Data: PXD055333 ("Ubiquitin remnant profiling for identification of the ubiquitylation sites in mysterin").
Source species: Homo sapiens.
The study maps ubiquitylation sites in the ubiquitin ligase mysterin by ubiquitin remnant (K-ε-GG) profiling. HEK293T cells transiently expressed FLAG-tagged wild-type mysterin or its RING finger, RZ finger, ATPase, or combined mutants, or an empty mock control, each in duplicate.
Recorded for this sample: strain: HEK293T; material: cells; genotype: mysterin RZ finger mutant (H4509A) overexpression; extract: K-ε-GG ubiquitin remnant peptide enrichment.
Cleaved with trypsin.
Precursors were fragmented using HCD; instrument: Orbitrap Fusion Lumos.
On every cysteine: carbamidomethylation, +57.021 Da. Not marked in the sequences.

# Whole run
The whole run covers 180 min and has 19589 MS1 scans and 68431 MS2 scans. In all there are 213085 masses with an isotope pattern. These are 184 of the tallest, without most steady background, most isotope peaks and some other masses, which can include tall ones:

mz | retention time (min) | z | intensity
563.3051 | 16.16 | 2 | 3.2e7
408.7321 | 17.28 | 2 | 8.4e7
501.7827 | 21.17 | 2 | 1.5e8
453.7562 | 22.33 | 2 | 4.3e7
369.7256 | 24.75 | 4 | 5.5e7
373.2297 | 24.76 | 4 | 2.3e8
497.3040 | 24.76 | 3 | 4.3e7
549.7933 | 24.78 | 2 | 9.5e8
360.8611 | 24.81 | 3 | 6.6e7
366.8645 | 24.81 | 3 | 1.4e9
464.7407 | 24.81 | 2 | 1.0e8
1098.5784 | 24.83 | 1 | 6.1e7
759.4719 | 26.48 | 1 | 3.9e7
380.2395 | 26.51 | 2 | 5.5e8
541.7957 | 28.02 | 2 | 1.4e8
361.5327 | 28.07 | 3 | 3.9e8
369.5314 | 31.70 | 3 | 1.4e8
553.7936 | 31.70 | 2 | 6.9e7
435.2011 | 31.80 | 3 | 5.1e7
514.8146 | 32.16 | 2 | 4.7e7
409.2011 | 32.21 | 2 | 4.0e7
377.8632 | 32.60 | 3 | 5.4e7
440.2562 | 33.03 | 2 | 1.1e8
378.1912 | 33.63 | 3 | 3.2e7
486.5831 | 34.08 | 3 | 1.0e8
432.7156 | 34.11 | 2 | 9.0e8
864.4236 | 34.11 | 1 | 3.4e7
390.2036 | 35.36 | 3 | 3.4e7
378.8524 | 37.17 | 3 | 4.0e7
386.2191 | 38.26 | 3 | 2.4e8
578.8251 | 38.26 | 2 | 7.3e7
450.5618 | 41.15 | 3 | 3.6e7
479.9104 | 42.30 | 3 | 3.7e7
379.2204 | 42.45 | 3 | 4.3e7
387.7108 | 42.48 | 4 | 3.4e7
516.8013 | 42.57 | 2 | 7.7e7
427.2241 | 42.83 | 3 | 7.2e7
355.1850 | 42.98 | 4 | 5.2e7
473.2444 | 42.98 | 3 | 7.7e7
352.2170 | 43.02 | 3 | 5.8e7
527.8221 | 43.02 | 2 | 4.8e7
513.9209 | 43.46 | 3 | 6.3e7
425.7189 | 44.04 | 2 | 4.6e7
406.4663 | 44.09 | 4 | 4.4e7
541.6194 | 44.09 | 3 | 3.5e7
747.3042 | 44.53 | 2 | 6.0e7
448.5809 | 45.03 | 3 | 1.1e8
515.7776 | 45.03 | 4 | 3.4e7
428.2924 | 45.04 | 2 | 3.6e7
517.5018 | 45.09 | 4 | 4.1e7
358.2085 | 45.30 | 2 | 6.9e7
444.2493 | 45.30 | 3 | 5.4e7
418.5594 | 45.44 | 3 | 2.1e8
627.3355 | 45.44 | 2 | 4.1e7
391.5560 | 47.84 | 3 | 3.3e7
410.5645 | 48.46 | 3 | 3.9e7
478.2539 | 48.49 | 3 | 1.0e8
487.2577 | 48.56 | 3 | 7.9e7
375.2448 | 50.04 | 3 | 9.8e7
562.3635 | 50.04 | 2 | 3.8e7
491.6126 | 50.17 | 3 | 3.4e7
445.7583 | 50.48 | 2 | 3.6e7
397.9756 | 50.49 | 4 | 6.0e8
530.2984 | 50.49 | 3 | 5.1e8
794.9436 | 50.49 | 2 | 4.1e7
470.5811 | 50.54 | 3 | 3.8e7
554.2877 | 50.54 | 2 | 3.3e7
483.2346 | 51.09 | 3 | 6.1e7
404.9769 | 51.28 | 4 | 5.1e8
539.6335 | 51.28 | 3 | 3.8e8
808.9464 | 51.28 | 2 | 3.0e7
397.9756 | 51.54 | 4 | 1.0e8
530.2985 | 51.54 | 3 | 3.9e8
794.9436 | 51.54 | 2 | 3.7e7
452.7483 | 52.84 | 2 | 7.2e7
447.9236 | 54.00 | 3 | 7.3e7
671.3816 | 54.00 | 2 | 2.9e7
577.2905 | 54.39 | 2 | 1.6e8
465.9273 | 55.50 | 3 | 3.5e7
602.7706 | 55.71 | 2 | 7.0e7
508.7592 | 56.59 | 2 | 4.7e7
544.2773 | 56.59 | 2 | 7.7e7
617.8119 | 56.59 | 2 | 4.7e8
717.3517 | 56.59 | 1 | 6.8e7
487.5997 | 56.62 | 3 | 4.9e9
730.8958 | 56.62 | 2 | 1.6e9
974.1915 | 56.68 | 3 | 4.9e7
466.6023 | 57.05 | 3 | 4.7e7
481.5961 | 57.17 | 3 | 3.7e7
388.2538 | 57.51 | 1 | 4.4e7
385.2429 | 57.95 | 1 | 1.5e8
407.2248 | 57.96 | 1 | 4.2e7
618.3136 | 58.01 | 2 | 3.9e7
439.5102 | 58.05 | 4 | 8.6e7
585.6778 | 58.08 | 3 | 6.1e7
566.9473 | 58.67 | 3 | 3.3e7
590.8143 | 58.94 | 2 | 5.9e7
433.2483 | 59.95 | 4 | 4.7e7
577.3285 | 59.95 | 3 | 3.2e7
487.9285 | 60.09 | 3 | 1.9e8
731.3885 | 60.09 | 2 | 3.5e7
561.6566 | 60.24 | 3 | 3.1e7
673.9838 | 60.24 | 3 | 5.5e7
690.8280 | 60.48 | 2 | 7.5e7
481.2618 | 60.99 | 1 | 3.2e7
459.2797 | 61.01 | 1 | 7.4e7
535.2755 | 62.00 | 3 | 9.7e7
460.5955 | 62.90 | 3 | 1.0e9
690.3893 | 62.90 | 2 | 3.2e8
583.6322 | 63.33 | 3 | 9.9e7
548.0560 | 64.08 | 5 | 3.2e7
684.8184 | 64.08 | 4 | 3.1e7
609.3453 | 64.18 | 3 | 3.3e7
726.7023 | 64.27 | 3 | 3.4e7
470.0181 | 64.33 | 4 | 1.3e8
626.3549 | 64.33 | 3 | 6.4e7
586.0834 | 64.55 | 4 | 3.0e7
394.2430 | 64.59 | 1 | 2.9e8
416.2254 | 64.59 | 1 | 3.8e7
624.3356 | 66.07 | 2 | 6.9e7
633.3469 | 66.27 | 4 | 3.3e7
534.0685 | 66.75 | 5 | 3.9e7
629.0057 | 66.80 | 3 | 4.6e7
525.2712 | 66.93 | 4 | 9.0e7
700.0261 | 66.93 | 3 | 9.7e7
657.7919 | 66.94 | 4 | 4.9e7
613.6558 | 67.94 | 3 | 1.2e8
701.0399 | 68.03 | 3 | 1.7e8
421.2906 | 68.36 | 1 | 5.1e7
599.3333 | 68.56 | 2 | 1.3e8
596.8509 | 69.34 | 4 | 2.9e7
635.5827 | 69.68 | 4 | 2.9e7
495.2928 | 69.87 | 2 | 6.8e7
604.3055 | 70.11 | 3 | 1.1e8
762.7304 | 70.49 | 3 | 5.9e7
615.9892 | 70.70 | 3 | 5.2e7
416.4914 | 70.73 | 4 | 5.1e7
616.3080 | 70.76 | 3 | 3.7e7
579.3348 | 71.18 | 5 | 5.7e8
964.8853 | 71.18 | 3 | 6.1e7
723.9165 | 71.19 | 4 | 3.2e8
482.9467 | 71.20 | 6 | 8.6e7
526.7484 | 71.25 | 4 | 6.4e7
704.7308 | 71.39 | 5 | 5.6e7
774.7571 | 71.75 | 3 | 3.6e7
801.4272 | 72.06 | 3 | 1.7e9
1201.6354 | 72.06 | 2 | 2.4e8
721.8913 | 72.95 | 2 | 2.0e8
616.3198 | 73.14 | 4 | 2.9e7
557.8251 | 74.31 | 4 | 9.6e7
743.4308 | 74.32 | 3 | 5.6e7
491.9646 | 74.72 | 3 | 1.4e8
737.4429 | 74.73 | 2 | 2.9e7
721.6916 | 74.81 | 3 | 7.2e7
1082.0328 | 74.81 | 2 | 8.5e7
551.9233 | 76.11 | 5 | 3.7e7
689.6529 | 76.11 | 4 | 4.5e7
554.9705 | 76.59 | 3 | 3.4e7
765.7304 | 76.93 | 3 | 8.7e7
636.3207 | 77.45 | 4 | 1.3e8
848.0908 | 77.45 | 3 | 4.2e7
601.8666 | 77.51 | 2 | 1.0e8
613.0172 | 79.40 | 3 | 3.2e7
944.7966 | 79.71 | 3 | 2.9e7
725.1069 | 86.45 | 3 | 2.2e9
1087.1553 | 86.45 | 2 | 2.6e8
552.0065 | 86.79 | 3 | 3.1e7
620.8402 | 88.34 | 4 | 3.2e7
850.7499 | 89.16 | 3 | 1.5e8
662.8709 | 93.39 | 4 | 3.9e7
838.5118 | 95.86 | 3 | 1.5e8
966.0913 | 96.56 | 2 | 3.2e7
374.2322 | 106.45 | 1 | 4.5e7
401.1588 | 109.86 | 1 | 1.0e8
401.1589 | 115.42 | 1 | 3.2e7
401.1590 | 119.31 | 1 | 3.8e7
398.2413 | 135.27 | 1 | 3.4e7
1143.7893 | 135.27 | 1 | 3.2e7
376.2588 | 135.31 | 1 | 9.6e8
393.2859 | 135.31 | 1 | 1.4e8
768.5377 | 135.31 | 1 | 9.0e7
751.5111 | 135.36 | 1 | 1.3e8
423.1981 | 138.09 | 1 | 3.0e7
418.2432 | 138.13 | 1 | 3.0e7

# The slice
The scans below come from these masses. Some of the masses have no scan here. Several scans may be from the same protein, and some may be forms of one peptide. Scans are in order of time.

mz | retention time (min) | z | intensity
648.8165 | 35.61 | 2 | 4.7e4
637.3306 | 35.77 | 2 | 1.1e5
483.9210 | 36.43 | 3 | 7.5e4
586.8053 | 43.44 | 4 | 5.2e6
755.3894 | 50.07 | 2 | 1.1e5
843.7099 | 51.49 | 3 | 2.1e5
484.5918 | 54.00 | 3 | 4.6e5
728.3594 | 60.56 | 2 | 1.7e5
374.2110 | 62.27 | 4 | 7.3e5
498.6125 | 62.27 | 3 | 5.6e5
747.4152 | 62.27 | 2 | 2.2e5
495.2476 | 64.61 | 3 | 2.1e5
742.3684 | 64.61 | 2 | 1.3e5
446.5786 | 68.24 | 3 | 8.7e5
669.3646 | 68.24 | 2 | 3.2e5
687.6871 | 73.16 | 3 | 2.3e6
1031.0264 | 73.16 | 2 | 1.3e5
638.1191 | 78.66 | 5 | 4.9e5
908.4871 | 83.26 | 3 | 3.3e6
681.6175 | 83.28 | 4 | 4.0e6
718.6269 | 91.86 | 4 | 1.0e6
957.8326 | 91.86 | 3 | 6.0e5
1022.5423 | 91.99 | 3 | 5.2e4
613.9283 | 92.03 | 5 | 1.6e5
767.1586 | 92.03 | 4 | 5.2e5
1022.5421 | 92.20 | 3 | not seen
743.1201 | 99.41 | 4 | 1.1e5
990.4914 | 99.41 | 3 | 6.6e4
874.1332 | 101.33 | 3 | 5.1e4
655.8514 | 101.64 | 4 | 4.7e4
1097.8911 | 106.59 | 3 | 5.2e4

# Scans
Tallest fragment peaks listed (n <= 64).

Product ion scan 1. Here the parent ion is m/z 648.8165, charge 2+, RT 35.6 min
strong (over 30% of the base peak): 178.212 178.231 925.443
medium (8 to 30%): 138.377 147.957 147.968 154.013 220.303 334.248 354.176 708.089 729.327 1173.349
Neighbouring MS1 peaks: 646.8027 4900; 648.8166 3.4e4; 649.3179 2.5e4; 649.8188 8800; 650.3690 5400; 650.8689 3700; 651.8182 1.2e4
Peaks accounted for: 729.327: y6; 925.443: y8; 354.176: b2-H2O
Leading candidate: EK(gg)PVCGTTYK
Est. probability: 0.60
Runners-up: something unlisted 0.40
Protein: Caprin-1 (CAPRIN1, Q14444), if the peptide is right

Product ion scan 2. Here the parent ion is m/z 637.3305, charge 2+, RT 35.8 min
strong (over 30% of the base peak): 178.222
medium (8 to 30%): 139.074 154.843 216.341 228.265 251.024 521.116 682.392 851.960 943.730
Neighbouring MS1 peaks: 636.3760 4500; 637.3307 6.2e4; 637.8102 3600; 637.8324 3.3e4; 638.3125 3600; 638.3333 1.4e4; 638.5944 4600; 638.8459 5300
Peaks accounted for: 682.392: y5
Leading candidate: YGIEEHGK(gg)VK
Est. probability: 0.50
Runners-up: YGIEEHGKVK(gg) 0.10; something unlisted 0.40
The doubt is over which residue is modified.
Protein: Gap junction alpha-1 protein (GJA1, P17302), if the peptide is right

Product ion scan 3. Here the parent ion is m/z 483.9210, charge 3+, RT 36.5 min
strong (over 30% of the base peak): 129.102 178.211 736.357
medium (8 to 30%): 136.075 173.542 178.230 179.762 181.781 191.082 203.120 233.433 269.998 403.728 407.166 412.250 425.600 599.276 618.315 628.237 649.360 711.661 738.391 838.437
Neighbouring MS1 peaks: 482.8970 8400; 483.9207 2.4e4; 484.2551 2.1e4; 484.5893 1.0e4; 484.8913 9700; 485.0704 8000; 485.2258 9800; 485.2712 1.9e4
Peaks accounted for: 599.276: y5; 738.391: b5; 129.102: y1-H2O; 136.075: imm. Y
Leading candidate: KFK(gg)YGIEEHGK
Est. probability: 0.35
Runners-up: K(gg)FKYGIEEHGK 0.25; something unlisted 0.40
The doubt is over which residue is modified.
Protein: Gap junction alpha-1 protein (GJA1, P17302), if the peptide is right

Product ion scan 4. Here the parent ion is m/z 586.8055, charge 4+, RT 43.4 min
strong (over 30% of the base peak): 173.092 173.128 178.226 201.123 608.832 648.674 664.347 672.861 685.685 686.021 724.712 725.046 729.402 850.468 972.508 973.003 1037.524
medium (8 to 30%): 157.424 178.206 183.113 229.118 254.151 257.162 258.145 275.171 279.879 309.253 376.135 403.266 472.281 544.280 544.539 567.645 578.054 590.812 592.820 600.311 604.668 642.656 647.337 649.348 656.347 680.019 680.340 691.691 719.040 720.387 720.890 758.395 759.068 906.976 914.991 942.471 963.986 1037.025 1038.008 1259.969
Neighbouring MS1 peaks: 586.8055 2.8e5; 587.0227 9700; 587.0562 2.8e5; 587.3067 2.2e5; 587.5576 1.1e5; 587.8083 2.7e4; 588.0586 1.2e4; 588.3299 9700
Peaks accounted for: no ion series assigned
Leading candidate: no confident match

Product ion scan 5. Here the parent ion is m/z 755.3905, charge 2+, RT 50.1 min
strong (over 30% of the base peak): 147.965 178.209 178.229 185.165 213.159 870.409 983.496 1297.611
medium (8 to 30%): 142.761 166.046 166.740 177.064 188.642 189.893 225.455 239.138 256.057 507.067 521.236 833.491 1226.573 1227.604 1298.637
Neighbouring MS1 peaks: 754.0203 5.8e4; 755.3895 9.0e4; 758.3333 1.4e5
Peaks accounted for: 870.409: y6; 983.496: y7; 1226.573: y9; 1297.611: y10; 213.159: b2; 185.165: a2
Leading candidate: IVADQLCAK(gg)YSK
Est. probability: 0.60
Runners-up: IVADQLCAKYSK(gg) 0.25
The doubt is over which residue is modified.
Protein: IST1 homolog (IST1, P53990)

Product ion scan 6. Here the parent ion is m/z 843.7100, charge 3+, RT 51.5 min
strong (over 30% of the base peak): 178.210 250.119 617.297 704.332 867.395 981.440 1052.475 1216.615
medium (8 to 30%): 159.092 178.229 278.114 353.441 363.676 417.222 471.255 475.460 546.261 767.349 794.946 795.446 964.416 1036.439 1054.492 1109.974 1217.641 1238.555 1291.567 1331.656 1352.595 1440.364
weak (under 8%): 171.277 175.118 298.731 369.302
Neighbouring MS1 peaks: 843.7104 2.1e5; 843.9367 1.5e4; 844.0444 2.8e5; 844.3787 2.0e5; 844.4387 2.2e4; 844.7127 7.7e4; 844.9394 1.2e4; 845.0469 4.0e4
Peaks accounted for: 175.118: y1; 417.222: y3; 546.261: y4; 617.297: y5; 704.332: y6; 867.395: y7; 981.440: y8; 1052.475: y9; 1238.555: y10; 1352.595: y11; 278.114: b2; 1291.567: b10; 964.416: y8-NH3; 250.119: a2; 159.092: imm. W
Leading candidate: NYNK(gg)QASEQNWANYSAEQNR
Est. probability: 0.99
Protein: Gap junction alpha-1 protein (GJA1, P17302)

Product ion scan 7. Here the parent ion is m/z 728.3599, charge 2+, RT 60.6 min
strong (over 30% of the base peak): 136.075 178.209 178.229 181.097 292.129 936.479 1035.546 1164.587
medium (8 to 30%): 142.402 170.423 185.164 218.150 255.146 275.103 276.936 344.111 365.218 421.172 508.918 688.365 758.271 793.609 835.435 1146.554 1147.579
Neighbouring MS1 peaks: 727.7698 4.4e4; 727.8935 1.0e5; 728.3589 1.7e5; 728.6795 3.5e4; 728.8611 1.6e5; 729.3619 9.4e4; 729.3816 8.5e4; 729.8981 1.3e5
Peaks accounted for: 218.150: y2; 365.218: y3; 835.435: y7; 936.479: y8; 1035.546: y9; 1164.587: y10; 292.129: b2; 421.172: b3; 275.103: b2-NH3; 136.075: imm. Y
Leading candidate: YQEVTNNLEFAK
Est. probability: 0.99
Protein: Caprin-1 (CAPRIN1, Q14444)

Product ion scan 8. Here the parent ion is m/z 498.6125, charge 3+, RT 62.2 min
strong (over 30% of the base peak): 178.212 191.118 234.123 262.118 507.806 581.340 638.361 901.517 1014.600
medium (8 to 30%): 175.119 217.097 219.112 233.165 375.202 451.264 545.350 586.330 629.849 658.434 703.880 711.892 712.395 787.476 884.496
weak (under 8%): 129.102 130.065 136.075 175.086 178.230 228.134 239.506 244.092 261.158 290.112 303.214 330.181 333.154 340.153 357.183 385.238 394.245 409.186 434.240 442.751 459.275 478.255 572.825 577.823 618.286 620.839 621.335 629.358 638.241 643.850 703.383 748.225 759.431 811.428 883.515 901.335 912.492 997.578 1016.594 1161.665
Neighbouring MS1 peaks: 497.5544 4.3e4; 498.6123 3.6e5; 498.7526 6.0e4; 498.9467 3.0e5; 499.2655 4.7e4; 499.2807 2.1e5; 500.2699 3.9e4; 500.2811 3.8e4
Peaks accounted for: 175.119: y1; 303.214: y2; 545.350: y3; 658.434: y4; 787.476: y5; 394.245: y5++; 901.517: y6; 451.264: y6++; 1014.600: y7; 507.806: y7++; 1161.665: y8; 581.340: y8++; 638.361: y9++; 711.892: y10++; 219.112: b2; 333.154: b3; 385.238: y5-H2O++; 883.515: y6-H2O; 884.496: y6-NH3; 442.751: y6-NH3++; 997.578: y7-NH3; 572.825: y8-NH3++; 629.358: y9-H2O++; 629.849: y9-NH3++; 703.383: y10-NH3++; 191.118: a2; 228.134: int(LN); 233.165: int(FL-CO); 234.123: int(FN-CO); 244.092: int(NE); 261.158: int(FL); 262.118: int(FN); 375.202: int(NFL); 409.186: int(FNF); 703.880: y10-NH3++ 13C; 712.395: y10++ 13C
Leading candidate: AFNFLNEIK(gg)KR
Est. probability: 0.95
Protein: Vesicle-associated membrane protein 7 (VAMP7, P51809)

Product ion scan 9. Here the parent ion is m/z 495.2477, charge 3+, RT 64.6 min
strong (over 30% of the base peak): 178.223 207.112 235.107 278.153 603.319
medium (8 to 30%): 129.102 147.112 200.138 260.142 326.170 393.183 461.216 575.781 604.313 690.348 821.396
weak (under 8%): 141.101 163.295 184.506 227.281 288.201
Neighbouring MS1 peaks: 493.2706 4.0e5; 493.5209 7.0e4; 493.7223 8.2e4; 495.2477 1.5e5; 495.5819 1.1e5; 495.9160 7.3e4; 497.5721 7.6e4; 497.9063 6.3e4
Peaks accounted for: 147.112: y1; 278.153: y2; 393.183: y3; 603.319: y5; 690.348: y6; 821.396: y7; 575.781: y9++; 235.107: b2; 129.102: y1-H2O; 260.142: y2-H2O; 207.112: a2; 326.170: int(PLD); 461.216: int(SK(gg)M)
Leading candidate: SFVSK(gg)MSPLDMK
Est. probability: 0.99
Protein: Trafficking protein particle complex subunit 1 (TRAPPC1, Q9Y5R8)

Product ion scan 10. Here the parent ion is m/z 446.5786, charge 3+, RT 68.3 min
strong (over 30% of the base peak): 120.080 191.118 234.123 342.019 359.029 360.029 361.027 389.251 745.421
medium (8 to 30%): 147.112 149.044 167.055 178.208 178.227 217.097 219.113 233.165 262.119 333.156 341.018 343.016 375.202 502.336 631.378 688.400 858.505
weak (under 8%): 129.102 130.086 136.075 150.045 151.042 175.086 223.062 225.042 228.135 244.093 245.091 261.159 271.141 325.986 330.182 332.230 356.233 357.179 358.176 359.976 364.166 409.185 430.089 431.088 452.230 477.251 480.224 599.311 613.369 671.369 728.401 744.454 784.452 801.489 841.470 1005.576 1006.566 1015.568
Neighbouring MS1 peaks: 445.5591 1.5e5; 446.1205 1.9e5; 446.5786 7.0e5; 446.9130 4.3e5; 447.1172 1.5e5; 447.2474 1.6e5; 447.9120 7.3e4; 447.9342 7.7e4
Against scan 8, this peptide measures about 156.10 Da lighter. Shared peaks include that scan's b2 and b3. Shifted by that mass: that scan's y2 to 147.112 (y1 here), y3 to 389.251 (y2 here), y4 to 502.336 (y3 here), y5 to 631.378 (y4 here), y6 to 745.421 (y5 here).
Peaks accounted for: 147.112: y1; 389.251: y2; 502.336: y3; 631.378: y4; 745.421: y5; 858.505: y6; 1005.576: y7; 219.113: b2; 333.156: b3; 480.224: b4; 129.102: y1-H2O; 130.086: y1-NH3; 613.369: y4-H2O; 728.401: y5-NH3; 841.470: y6-NH3; 191.118: a2; 452.230: a4; 357.179: int(LNE); 375.202: int(NFL); 409.185: int(FNF); 599.311: int(NEIK(gg)); 120.080: imm. F
Leading candidate: AFNFLNEIK(gg)K
Est. probability: 0.99
Protein: Vesicle-associated membrane protein 7 (VAMP7, P51809)

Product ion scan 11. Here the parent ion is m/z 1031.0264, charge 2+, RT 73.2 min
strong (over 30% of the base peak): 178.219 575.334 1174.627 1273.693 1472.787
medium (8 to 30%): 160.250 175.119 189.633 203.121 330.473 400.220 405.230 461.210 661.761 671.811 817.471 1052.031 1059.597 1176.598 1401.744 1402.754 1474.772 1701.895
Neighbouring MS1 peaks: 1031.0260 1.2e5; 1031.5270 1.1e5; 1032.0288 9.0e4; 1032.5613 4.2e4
Peaks accounted for: 175.119: y1; 405.230: y3; 575.334: y5; 817.471: y6; 1059.597: y8; 1174.627: y9; 1273.693: y10; 1401.744: y11; 1472.787: y12; 1701.895: y14; 461.210: b4; 203.121: a2; 1402.754: y11 13C
Leading candidate: VMETQAQVDELK(gg)GIMVR
Est. probability: 0.99
Protein: Vesicle-associated membrane protein 7 (VAMP7, P51809)

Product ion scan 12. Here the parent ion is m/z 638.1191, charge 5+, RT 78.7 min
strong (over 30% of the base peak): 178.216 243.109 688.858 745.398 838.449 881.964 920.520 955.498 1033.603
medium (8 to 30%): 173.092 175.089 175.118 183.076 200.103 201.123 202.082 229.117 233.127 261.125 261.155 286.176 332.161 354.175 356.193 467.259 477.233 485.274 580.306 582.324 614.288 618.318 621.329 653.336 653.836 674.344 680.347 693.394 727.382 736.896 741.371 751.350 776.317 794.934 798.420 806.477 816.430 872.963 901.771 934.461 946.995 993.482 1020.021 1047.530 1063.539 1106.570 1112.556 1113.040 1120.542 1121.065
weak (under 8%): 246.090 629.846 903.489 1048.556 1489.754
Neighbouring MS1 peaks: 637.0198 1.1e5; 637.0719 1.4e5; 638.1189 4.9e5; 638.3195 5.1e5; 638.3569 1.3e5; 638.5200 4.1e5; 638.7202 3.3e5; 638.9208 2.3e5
Peaks accounted for: 261.155: y2; 477.233: y4; 614.288: y5; 751.350: y6; 993.482: y7; 1106.570: y8; 653.336: y10++; 688.858: y11++; 794.934: y13++; 838.449: y14++; 881.964: y15++; 955.498: y16++; 1020.021: y17++; 680.347: y17+++; 1063.539: y18++; 1120.542: y19++; 200.103: b2; 485.274: b5; 582.324: b6; 745.398: b7; 816.430: b8; 736.896: y12-NH3++; 872.963: y15-H2O++; 946.995: y16-NH3++; 183.076: b2-NH3; 354.175: b4-H2O; 467.259: b5-H2O; 727.382: b7-H2O; 798.420: b8-H2O; 173.092: int(TA); 202.082: int(NS); 233.127: int(PY-CO); 246.090: int(MN); 261.125: int(PY); 286.176: int(TAL); 332.161: int(PYA); 653.836: y10++ 13C
Leading candidate: AQTALPYAMNSEFSSVLAAQLK(gg)HHSENK
Est. probability: 0.99
Protein: Vesicle-associated membrane protein 7 (VAMP7, P51809)

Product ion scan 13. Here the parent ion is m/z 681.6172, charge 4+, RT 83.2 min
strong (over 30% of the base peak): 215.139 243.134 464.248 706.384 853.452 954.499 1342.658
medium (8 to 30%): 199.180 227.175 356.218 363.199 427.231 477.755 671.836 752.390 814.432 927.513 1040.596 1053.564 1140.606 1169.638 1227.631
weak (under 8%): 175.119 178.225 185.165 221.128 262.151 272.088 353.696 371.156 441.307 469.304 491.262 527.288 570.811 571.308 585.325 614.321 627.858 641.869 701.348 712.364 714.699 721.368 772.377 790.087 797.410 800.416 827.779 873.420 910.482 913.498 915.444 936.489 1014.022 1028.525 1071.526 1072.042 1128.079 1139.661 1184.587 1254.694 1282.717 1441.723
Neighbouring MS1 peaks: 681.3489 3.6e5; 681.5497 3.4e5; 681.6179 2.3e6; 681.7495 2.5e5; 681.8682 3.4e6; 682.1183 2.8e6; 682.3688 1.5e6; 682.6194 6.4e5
Peaks accounted for: 175.119: y1; 262.151: y2; 363.199: y3; 464.248: y4; 706.384: y5; 353.696: y5++; 853.452: y6; 427.231: y6++; 954.499: y7; 477.755: y7++; 1053.564: y8; 527.288: y8++; 1140.606: y9; 1227.631: y10; 614.321: y10++; 1342.658: y11; 671.836: y11++; 1441.723: y12; 721.368: y12++; 1014.022: y17++; 1071.526: y18++; 714.699: y18+++; 1128.079: y19++; 752.390: y19+++; 790.087: y20+++; 827.779: y21+++; 243.134: b2; 356.218: b3; 469.304: b4; 1169.638: b10; 585.325: b10++; 1282.717: b11; 641.869: b11++; 936.489: y7-H2O; 712.364: y12-H2O++; 215.139: a2; 441.307: a4; 199.180: int(LL-CO); 227.175: int(LL); 491.262: int(TFK(gg))
Leading candidate: LELLIDKTENLVDSSVTFK(gg)TTSR
Est. probability: 0.99
Protein: Vesicle-associated membrane protein 7 (VAMP7, P51809)

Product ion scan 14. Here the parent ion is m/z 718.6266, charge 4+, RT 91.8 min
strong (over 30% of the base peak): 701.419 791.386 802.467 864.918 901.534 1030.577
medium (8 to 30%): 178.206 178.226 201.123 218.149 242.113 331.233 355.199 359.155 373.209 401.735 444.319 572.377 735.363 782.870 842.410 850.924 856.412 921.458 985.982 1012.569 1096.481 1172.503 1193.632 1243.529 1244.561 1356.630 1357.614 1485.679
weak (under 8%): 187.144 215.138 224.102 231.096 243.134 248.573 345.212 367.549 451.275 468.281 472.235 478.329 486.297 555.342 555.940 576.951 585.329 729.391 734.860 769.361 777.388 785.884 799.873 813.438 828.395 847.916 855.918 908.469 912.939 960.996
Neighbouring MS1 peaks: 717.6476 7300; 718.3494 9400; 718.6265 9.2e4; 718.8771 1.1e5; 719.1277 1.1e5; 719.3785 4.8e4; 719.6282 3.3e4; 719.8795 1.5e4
Peaks accounted for: 218.149: y2; 331.233: y3; 444.319: y4; 572.377: y5; 701.419: y6; 802.467: y7; 401.735: y7++; 901.534: y8; 451.275: y8++; 1030.577: y9; 373.209: b4; 486.297: b5; 1193.632: b10; 791.386: b14++; 864.918: b15++; 576.951: b15+++; 921.458: b16++; 985.982: b17++; 201.123: y2-NH3; 555.342: y5-NH3; 1012.569: y9-H2O; 242.113: b3-H2O; 355.199: b4-H2O; 468.281: b5-H2O; 782.870: b14-NH3++; 855.918: b15-H2O++; 856.412: b15-NH3++; 912.939: b16-NH3++; 345.212: a4; 187.144: int(TI-CO); 215.138: int(TI); 231.096: int(TE); 243.134: int(LE); 359.155: int(TEQ)
Leading candidate: GTTILAK(gg)HAWCGGNFLEVTEQILAK
Est. probability: 0.99
Protein: Vesicle-associated membrane protein 7 (VAMP7, P51809)

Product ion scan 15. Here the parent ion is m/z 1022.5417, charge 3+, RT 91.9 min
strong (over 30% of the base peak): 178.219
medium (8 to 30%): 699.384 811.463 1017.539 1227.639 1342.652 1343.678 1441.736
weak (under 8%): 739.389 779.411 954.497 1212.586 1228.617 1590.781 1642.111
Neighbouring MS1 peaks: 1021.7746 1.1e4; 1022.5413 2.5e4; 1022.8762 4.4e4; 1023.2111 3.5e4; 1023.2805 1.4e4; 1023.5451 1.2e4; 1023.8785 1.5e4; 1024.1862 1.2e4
Relative to scan 13, the neutral mass is about 342.16 Da heavier. The peaks in common include that scan's y7, y10, y11 and y12. Moved by the same mass: that scan's b4 to 811.463 (b7 here).
Peaks accounted for: 954.497: y7; 1227.639: y10; 1342.652: y11; 1441.736: y12; 811.463: b7; 699.384: b12++; 1343.678: b23-NH3++
Leading candidate: GERLELLIDKTENLVDSSVTFK(gg)TTSR
Est. probability: 0.60
Runners-up: something unlisted 0.40
Protein: Vesicle-associated membrane protein 7 (VAMP7, P51809), if the peptide is right

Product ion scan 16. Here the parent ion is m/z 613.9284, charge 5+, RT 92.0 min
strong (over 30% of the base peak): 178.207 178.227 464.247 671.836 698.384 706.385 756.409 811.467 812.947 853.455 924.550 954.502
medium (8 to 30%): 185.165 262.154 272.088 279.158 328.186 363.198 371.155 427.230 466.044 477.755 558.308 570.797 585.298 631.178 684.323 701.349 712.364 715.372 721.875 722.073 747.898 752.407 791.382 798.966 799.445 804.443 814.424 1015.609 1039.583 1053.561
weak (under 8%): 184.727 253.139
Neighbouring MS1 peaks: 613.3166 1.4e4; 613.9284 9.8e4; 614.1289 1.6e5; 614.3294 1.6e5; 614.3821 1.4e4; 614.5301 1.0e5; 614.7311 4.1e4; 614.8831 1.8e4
Compared with scan 13, the neutral mass is about 342.17 Da heavier. Recurring here: scan 13's y4, y5, y6, y6++, y7, y7++, y8 and y11++. Moved by the same mass, divided by the ion's charge: that scan's b2 to 585.298 (b5 here), b3 to 698.384 (b6 here), b4 to 811.467 (b7 here), b10++ to 756.409 (b13++ here), b11++ to 812.947 (b14++ here).
Peaks accounted for: 262.154: y2; 363.198: y3; 464.247: y4; 706.385: y5; 853.455: y6; 427.230: y6++; 954.502: y7; 477.755: y7++; 1053.561: y8; 570.797: y9++; 671.836: y11++; 585.298: b5; 698.384: b6; 811.467: b7; 924.550: b8; 1039.583: b9; 756.409: b13++; 812.947: b14++; 712.364: y12-H2O++; 747.898: b13-NH3++; 804.443: b14-NH3++; 328.186: int(LVD)
Leading candidate: GERLELLIDKTENLVDSSVTFK(gg)TTSR
Est. probability: 0.99
Protein: Vesicle-associated membrane protein 7 (VAMP7, P51809)

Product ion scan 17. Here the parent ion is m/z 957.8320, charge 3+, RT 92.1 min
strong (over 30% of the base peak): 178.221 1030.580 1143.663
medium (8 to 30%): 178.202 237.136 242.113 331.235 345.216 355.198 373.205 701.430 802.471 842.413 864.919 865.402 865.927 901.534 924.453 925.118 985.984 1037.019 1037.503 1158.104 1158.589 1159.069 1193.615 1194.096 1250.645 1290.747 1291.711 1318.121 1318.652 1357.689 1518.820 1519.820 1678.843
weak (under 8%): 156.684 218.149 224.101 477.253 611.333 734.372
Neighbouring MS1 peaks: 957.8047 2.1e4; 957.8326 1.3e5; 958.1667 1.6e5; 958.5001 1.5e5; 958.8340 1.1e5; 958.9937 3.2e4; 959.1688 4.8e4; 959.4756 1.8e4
Same neutral mass as scan 14, at another charge and at about the same time. The peaks in common include scan 14's b15++, b17++, y2, y3, y6, y7, y8 and y9.
Peaks accounted for: 218.149: y2; 331.235: y3; 701.430: y6; 802.471: y7; 901.534: y8; 1030.580: y9; 1143.663: y10; 1290.747: y11; 1518.820: y14; 1678.843: y15; 1037.019: y18++; 1158.104: y19++; 1193.615: y20++; 373.205: b4; 734.372: b13++; 864.919: b15++; 985.984: b17++; 924.453: y16-NH3++; 242.113: b3-H2O; 355.198: b4-H2O; 1318.652: b23-H2O++; 345.216: a4; 1519.820: y14 13C
Leading candidate: GTTILAK(gg)HAWCGGNFLEVTEQILAK
Est. probability: 0.99
Protein: Vesicle-associated membrane protein 7 (VAMP7, P51809)

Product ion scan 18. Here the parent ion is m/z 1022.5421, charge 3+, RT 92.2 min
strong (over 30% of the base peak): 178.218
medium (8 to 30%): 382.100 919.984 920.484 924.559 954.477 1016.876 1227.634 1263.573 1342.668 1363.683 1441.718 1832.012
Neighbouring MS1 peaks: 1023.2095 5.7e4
Against scan 13, this peptide measures about 342.16 Da heavier. Recurring here: scan 13's y10, y11 and y12.
Peaks accounted for: 1227.634: y10; 1342.668: y11; 1441.718: y12; 924.559: b8; 919.984: b16++; 1016.876: precursor-NH3+++; 920.484: b16++ 13C
Leading candidate: GERLELLIDKTENLVDSSVTFK(gg)TTSR
Est. probability: 0.60
Runners-up: something unlisted 0.40
Protein: Vesicle-associated membrane protein 7 (VAMP7, P51809), if the peptide is right

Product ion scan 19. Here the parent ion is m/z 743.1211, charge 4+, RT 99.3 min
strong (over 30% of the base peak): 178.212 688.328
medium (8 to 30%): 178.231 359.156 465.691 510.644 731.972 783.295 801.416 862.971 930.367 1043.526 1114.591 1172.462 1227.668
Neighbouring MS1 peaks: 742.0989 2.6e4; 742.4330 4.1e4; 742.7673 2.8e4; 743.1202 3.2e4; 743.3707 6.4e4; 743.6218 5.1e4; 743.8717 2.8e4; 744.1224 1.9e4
Peaks accounted for: 688.328: y6; 801.416: y7; 1114.591: y9; 1227.668: y10; 783.295: b7; 930.367: b8; 465.691: b8++; 359.156: int(TEQ)
Leading candidate: HAWCGGNFLEVTEQILAK(gg)IPSENNK
Est. probability: 0.90
Protein: Vesicle-associated membrane protein 7 (VAMP7, P51809)

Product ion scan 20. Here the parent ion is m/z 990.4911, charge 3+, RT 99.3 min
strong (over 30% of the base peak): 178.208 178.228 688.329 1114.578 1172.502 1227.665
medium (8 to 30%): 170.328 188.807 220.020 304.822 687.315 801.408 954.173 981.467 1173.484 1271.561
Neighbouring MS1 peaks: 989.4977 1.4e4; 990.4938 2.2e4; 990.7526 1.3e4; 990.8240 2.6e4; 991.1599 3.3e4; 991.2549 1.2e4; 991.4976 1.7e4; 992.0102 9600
Same neutral mass as scan 19, in a different charge state and at about the same time. Recurring here: scan 19's y6, y7, y9 and y10.
Peaks accounted for: 688.329: y6; 801.408: y7; 1114.578: y9; 1227.665: y10; 1172.502: b10; 1271.561: b11
Leading candidate: HAWCGGNFLEVTEQILAK(gg)IPSENNK
Est. probability: 0.90
Protein: Vesicle-associated membrane protein 7 (VAMP7, P51809)

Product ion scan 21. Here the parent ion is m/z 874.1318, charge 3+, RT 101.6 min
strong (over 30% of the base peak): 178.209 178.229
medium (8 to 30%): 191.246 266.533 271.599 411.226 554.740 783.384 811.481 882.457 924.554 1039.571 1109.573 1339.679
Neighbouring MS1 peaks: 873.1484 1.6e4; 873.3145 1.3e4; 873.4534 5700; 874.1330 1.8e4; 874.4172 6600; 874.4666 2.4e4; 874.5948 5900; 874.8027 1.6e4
Against scan 16, this peptide measures about 445.23 Da lighter. Recurring here: that scan's b7, b8 and b9.
Peaks accounted for: 783.384: y7; 882.457: y8; 1109.573: y10; 1339.679: y12; 811.481: b7; 924.554: b8; 1039.571: b9
Leading candidate: GERLELLIDK(gg)TENLVDSSVTFK
Est. probability: 0.90
Protein: Vesicle-associated membrane protein 7 (VAMP7, P51809)

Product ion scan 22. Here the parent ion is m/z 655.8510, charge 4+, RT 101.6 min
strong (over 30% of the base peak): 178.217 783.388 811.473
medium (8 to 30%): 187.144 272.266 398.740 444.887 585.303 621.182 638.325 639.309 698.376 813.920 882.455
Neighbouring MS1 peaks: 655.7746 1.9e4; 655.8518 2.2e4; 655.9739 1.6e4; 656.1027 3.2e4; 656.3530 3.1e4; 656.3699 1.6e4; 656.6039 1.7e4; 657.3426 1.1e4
The same neutral mass as scan 21, in a different charge state and at about the same time. Shared peaks include that scan's b7, y7 and y8.
Peaks accounted for: 783.388: y7; 882.455: y8; 585.303: b5; 698.376: b6; 811.473: b7
Leading candidate: GERLELLIDK(gg)TENLVDSSVTFK
Est. probability: 0.60
Runners-up: something unlisted 0.40
Protein: Vesicle-associated membrane protein 7 (VAMP7, P51809), if the peptide is right

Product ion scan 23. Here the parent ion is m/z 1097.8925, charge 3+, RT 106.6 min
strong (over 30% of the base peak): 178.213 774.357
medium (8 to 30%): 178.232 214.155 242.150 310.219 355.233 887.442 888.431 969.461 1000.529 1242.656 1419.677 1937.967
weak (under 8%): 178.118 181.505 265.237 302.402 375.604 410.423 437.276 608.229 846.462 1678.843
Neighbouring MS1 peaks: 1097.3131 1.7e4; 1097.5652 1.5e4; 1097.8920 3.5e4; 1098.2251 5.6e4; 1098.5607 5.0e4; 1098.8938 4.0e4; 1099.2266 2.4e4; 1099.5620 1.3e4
Peaks accounted for: 774.357: y6; 887.442: y7; 1000.529: y8; 1242.656: y9; 1419.677: y24++; 242.150: b2; 355.233: b3; 437.276: b4-NH3; 214.155: a2
Leading candidate: QILVGDIGDTVEDPYTSFVK(gg)LLPLNDCR
Est. probability: 0.90
Protein: Cofilin-2 (CFL2, Q9Y281)

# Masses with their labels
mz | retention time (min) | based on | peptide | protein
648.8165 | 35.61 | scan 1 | EK(gg)PVCGTTYK (uncertain) | CAPRIN1, if the peptide is right
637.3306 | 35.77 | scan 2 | YGIEEHGK(gg)VK (only a guess) | GJA1, if the peptide is right
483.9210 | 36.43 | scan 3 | KFK(gg)YGIEEHGK (only a guess) | GJA1, if the peptide is right
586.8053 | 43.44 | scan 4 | not assigned | -
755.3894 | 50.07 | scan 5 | IVADQLCAK(gg)YSK (site uncertain) | IST1
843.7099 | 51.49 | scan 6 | NYNK(gg)QASEQNWANYSAEQNR | GJA1
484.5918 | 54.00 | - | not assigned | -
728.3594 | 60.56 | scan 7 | YQEVTNNLEFAK | CAPRIN1
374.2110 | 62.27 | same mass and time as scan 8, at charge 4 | AFNFLNEIK(gg)KR | VAMP7
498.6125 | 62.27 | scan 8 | AFNFLNEIK(gg)KR | VAMP7
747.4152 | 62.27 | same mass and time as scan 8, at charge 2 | AFNFLNEIK(gg)KR | VAMP7
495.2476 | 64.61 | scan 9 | SFVSK(gg)MSPLDMK | TRAPPC1
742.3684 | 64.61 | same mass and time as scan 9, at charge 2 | SFVSK(gg)MSPLDMK | TRAPPC1
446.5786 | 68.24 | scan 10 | AFNFLNEIK(gg)K | VAMP7
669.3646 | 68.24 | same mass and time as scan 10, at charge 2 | AFNFLNEIK(gg)K | VAMP7
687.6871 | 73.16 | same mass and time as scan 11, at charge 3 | VMETQAQVDELK(gg)GIMVR | VAMP7
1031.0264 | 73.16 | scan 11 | VMETQAQVDELK(gg)GIMVR | VAMP7
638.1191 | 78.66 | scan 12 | AQTALPYAMNSEFSSVLAAQLK(gg)HHSENK | VAMP7
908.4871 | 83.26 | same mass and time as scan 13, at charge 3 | LELLIDKTENLVDSSVTFK(gg)TTSR | VAMP7
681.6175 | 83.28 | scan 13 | LELLIDKTENLVDSSVTFK(gg)TTSR | VAMP7
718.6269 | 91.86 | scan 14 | GTTILAK(gg)HAWCGGNFLEVTEQILAK | VAMP7
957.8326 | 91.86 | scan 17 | GTTILAK(gg)HAWCGGNFLEVTEQILAK | VAMP7
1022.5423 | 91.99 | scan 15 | GERLELLIDKTENLVDSSVTFK(gg)TTSR (uncertain) | VAMP7, if the peptide is right
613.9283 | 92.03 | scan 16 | GERLELLIDKTENLVDSSVTFK(gg)TTSR | VAMP7
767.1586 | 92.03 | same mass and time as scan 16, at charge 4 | GERLELLIDKTENLVDSSVTFK(gg)TTSR | VAMP7
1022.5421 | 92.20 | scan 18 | GERLELLIDKTENLVDSSVTFK(gg)TTSR (uncertain) | VAMP7, if the peptide is right
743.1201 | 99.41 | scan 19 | HAWCGGNFLEVTEQILAK(gg)IPSENNK | VAMP7
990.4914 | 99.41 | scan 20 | HAWCGGNFLEVTEQILAK(gg)IPSENNK | VAMP7
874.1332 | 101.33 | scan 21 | GERLELLIDK(gg)TENLVDSSVTFK | VAMP7
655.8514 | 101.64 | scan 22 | GERLELLIDK(gg)TENLVDSSVTFK (uncertain) | VAMP7, if the peptide is right
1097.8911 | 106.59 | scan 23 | QILVGDIGDTVEDPYTSFVK(gg)LLPLNDCR | CFL2

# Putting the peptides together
- Scans 8, 10, 11, 12, 13, 14, 16, 17, 19, 20 and 21: 9 peptides of Vesicle-associated membrane protein 7 (VAMP7, P51809). These scans cover residues 11-42, 75-85, 94-121, 126-142 and 151-176 of its 220 residues. Scans 15, 18 and 22 may belong here too.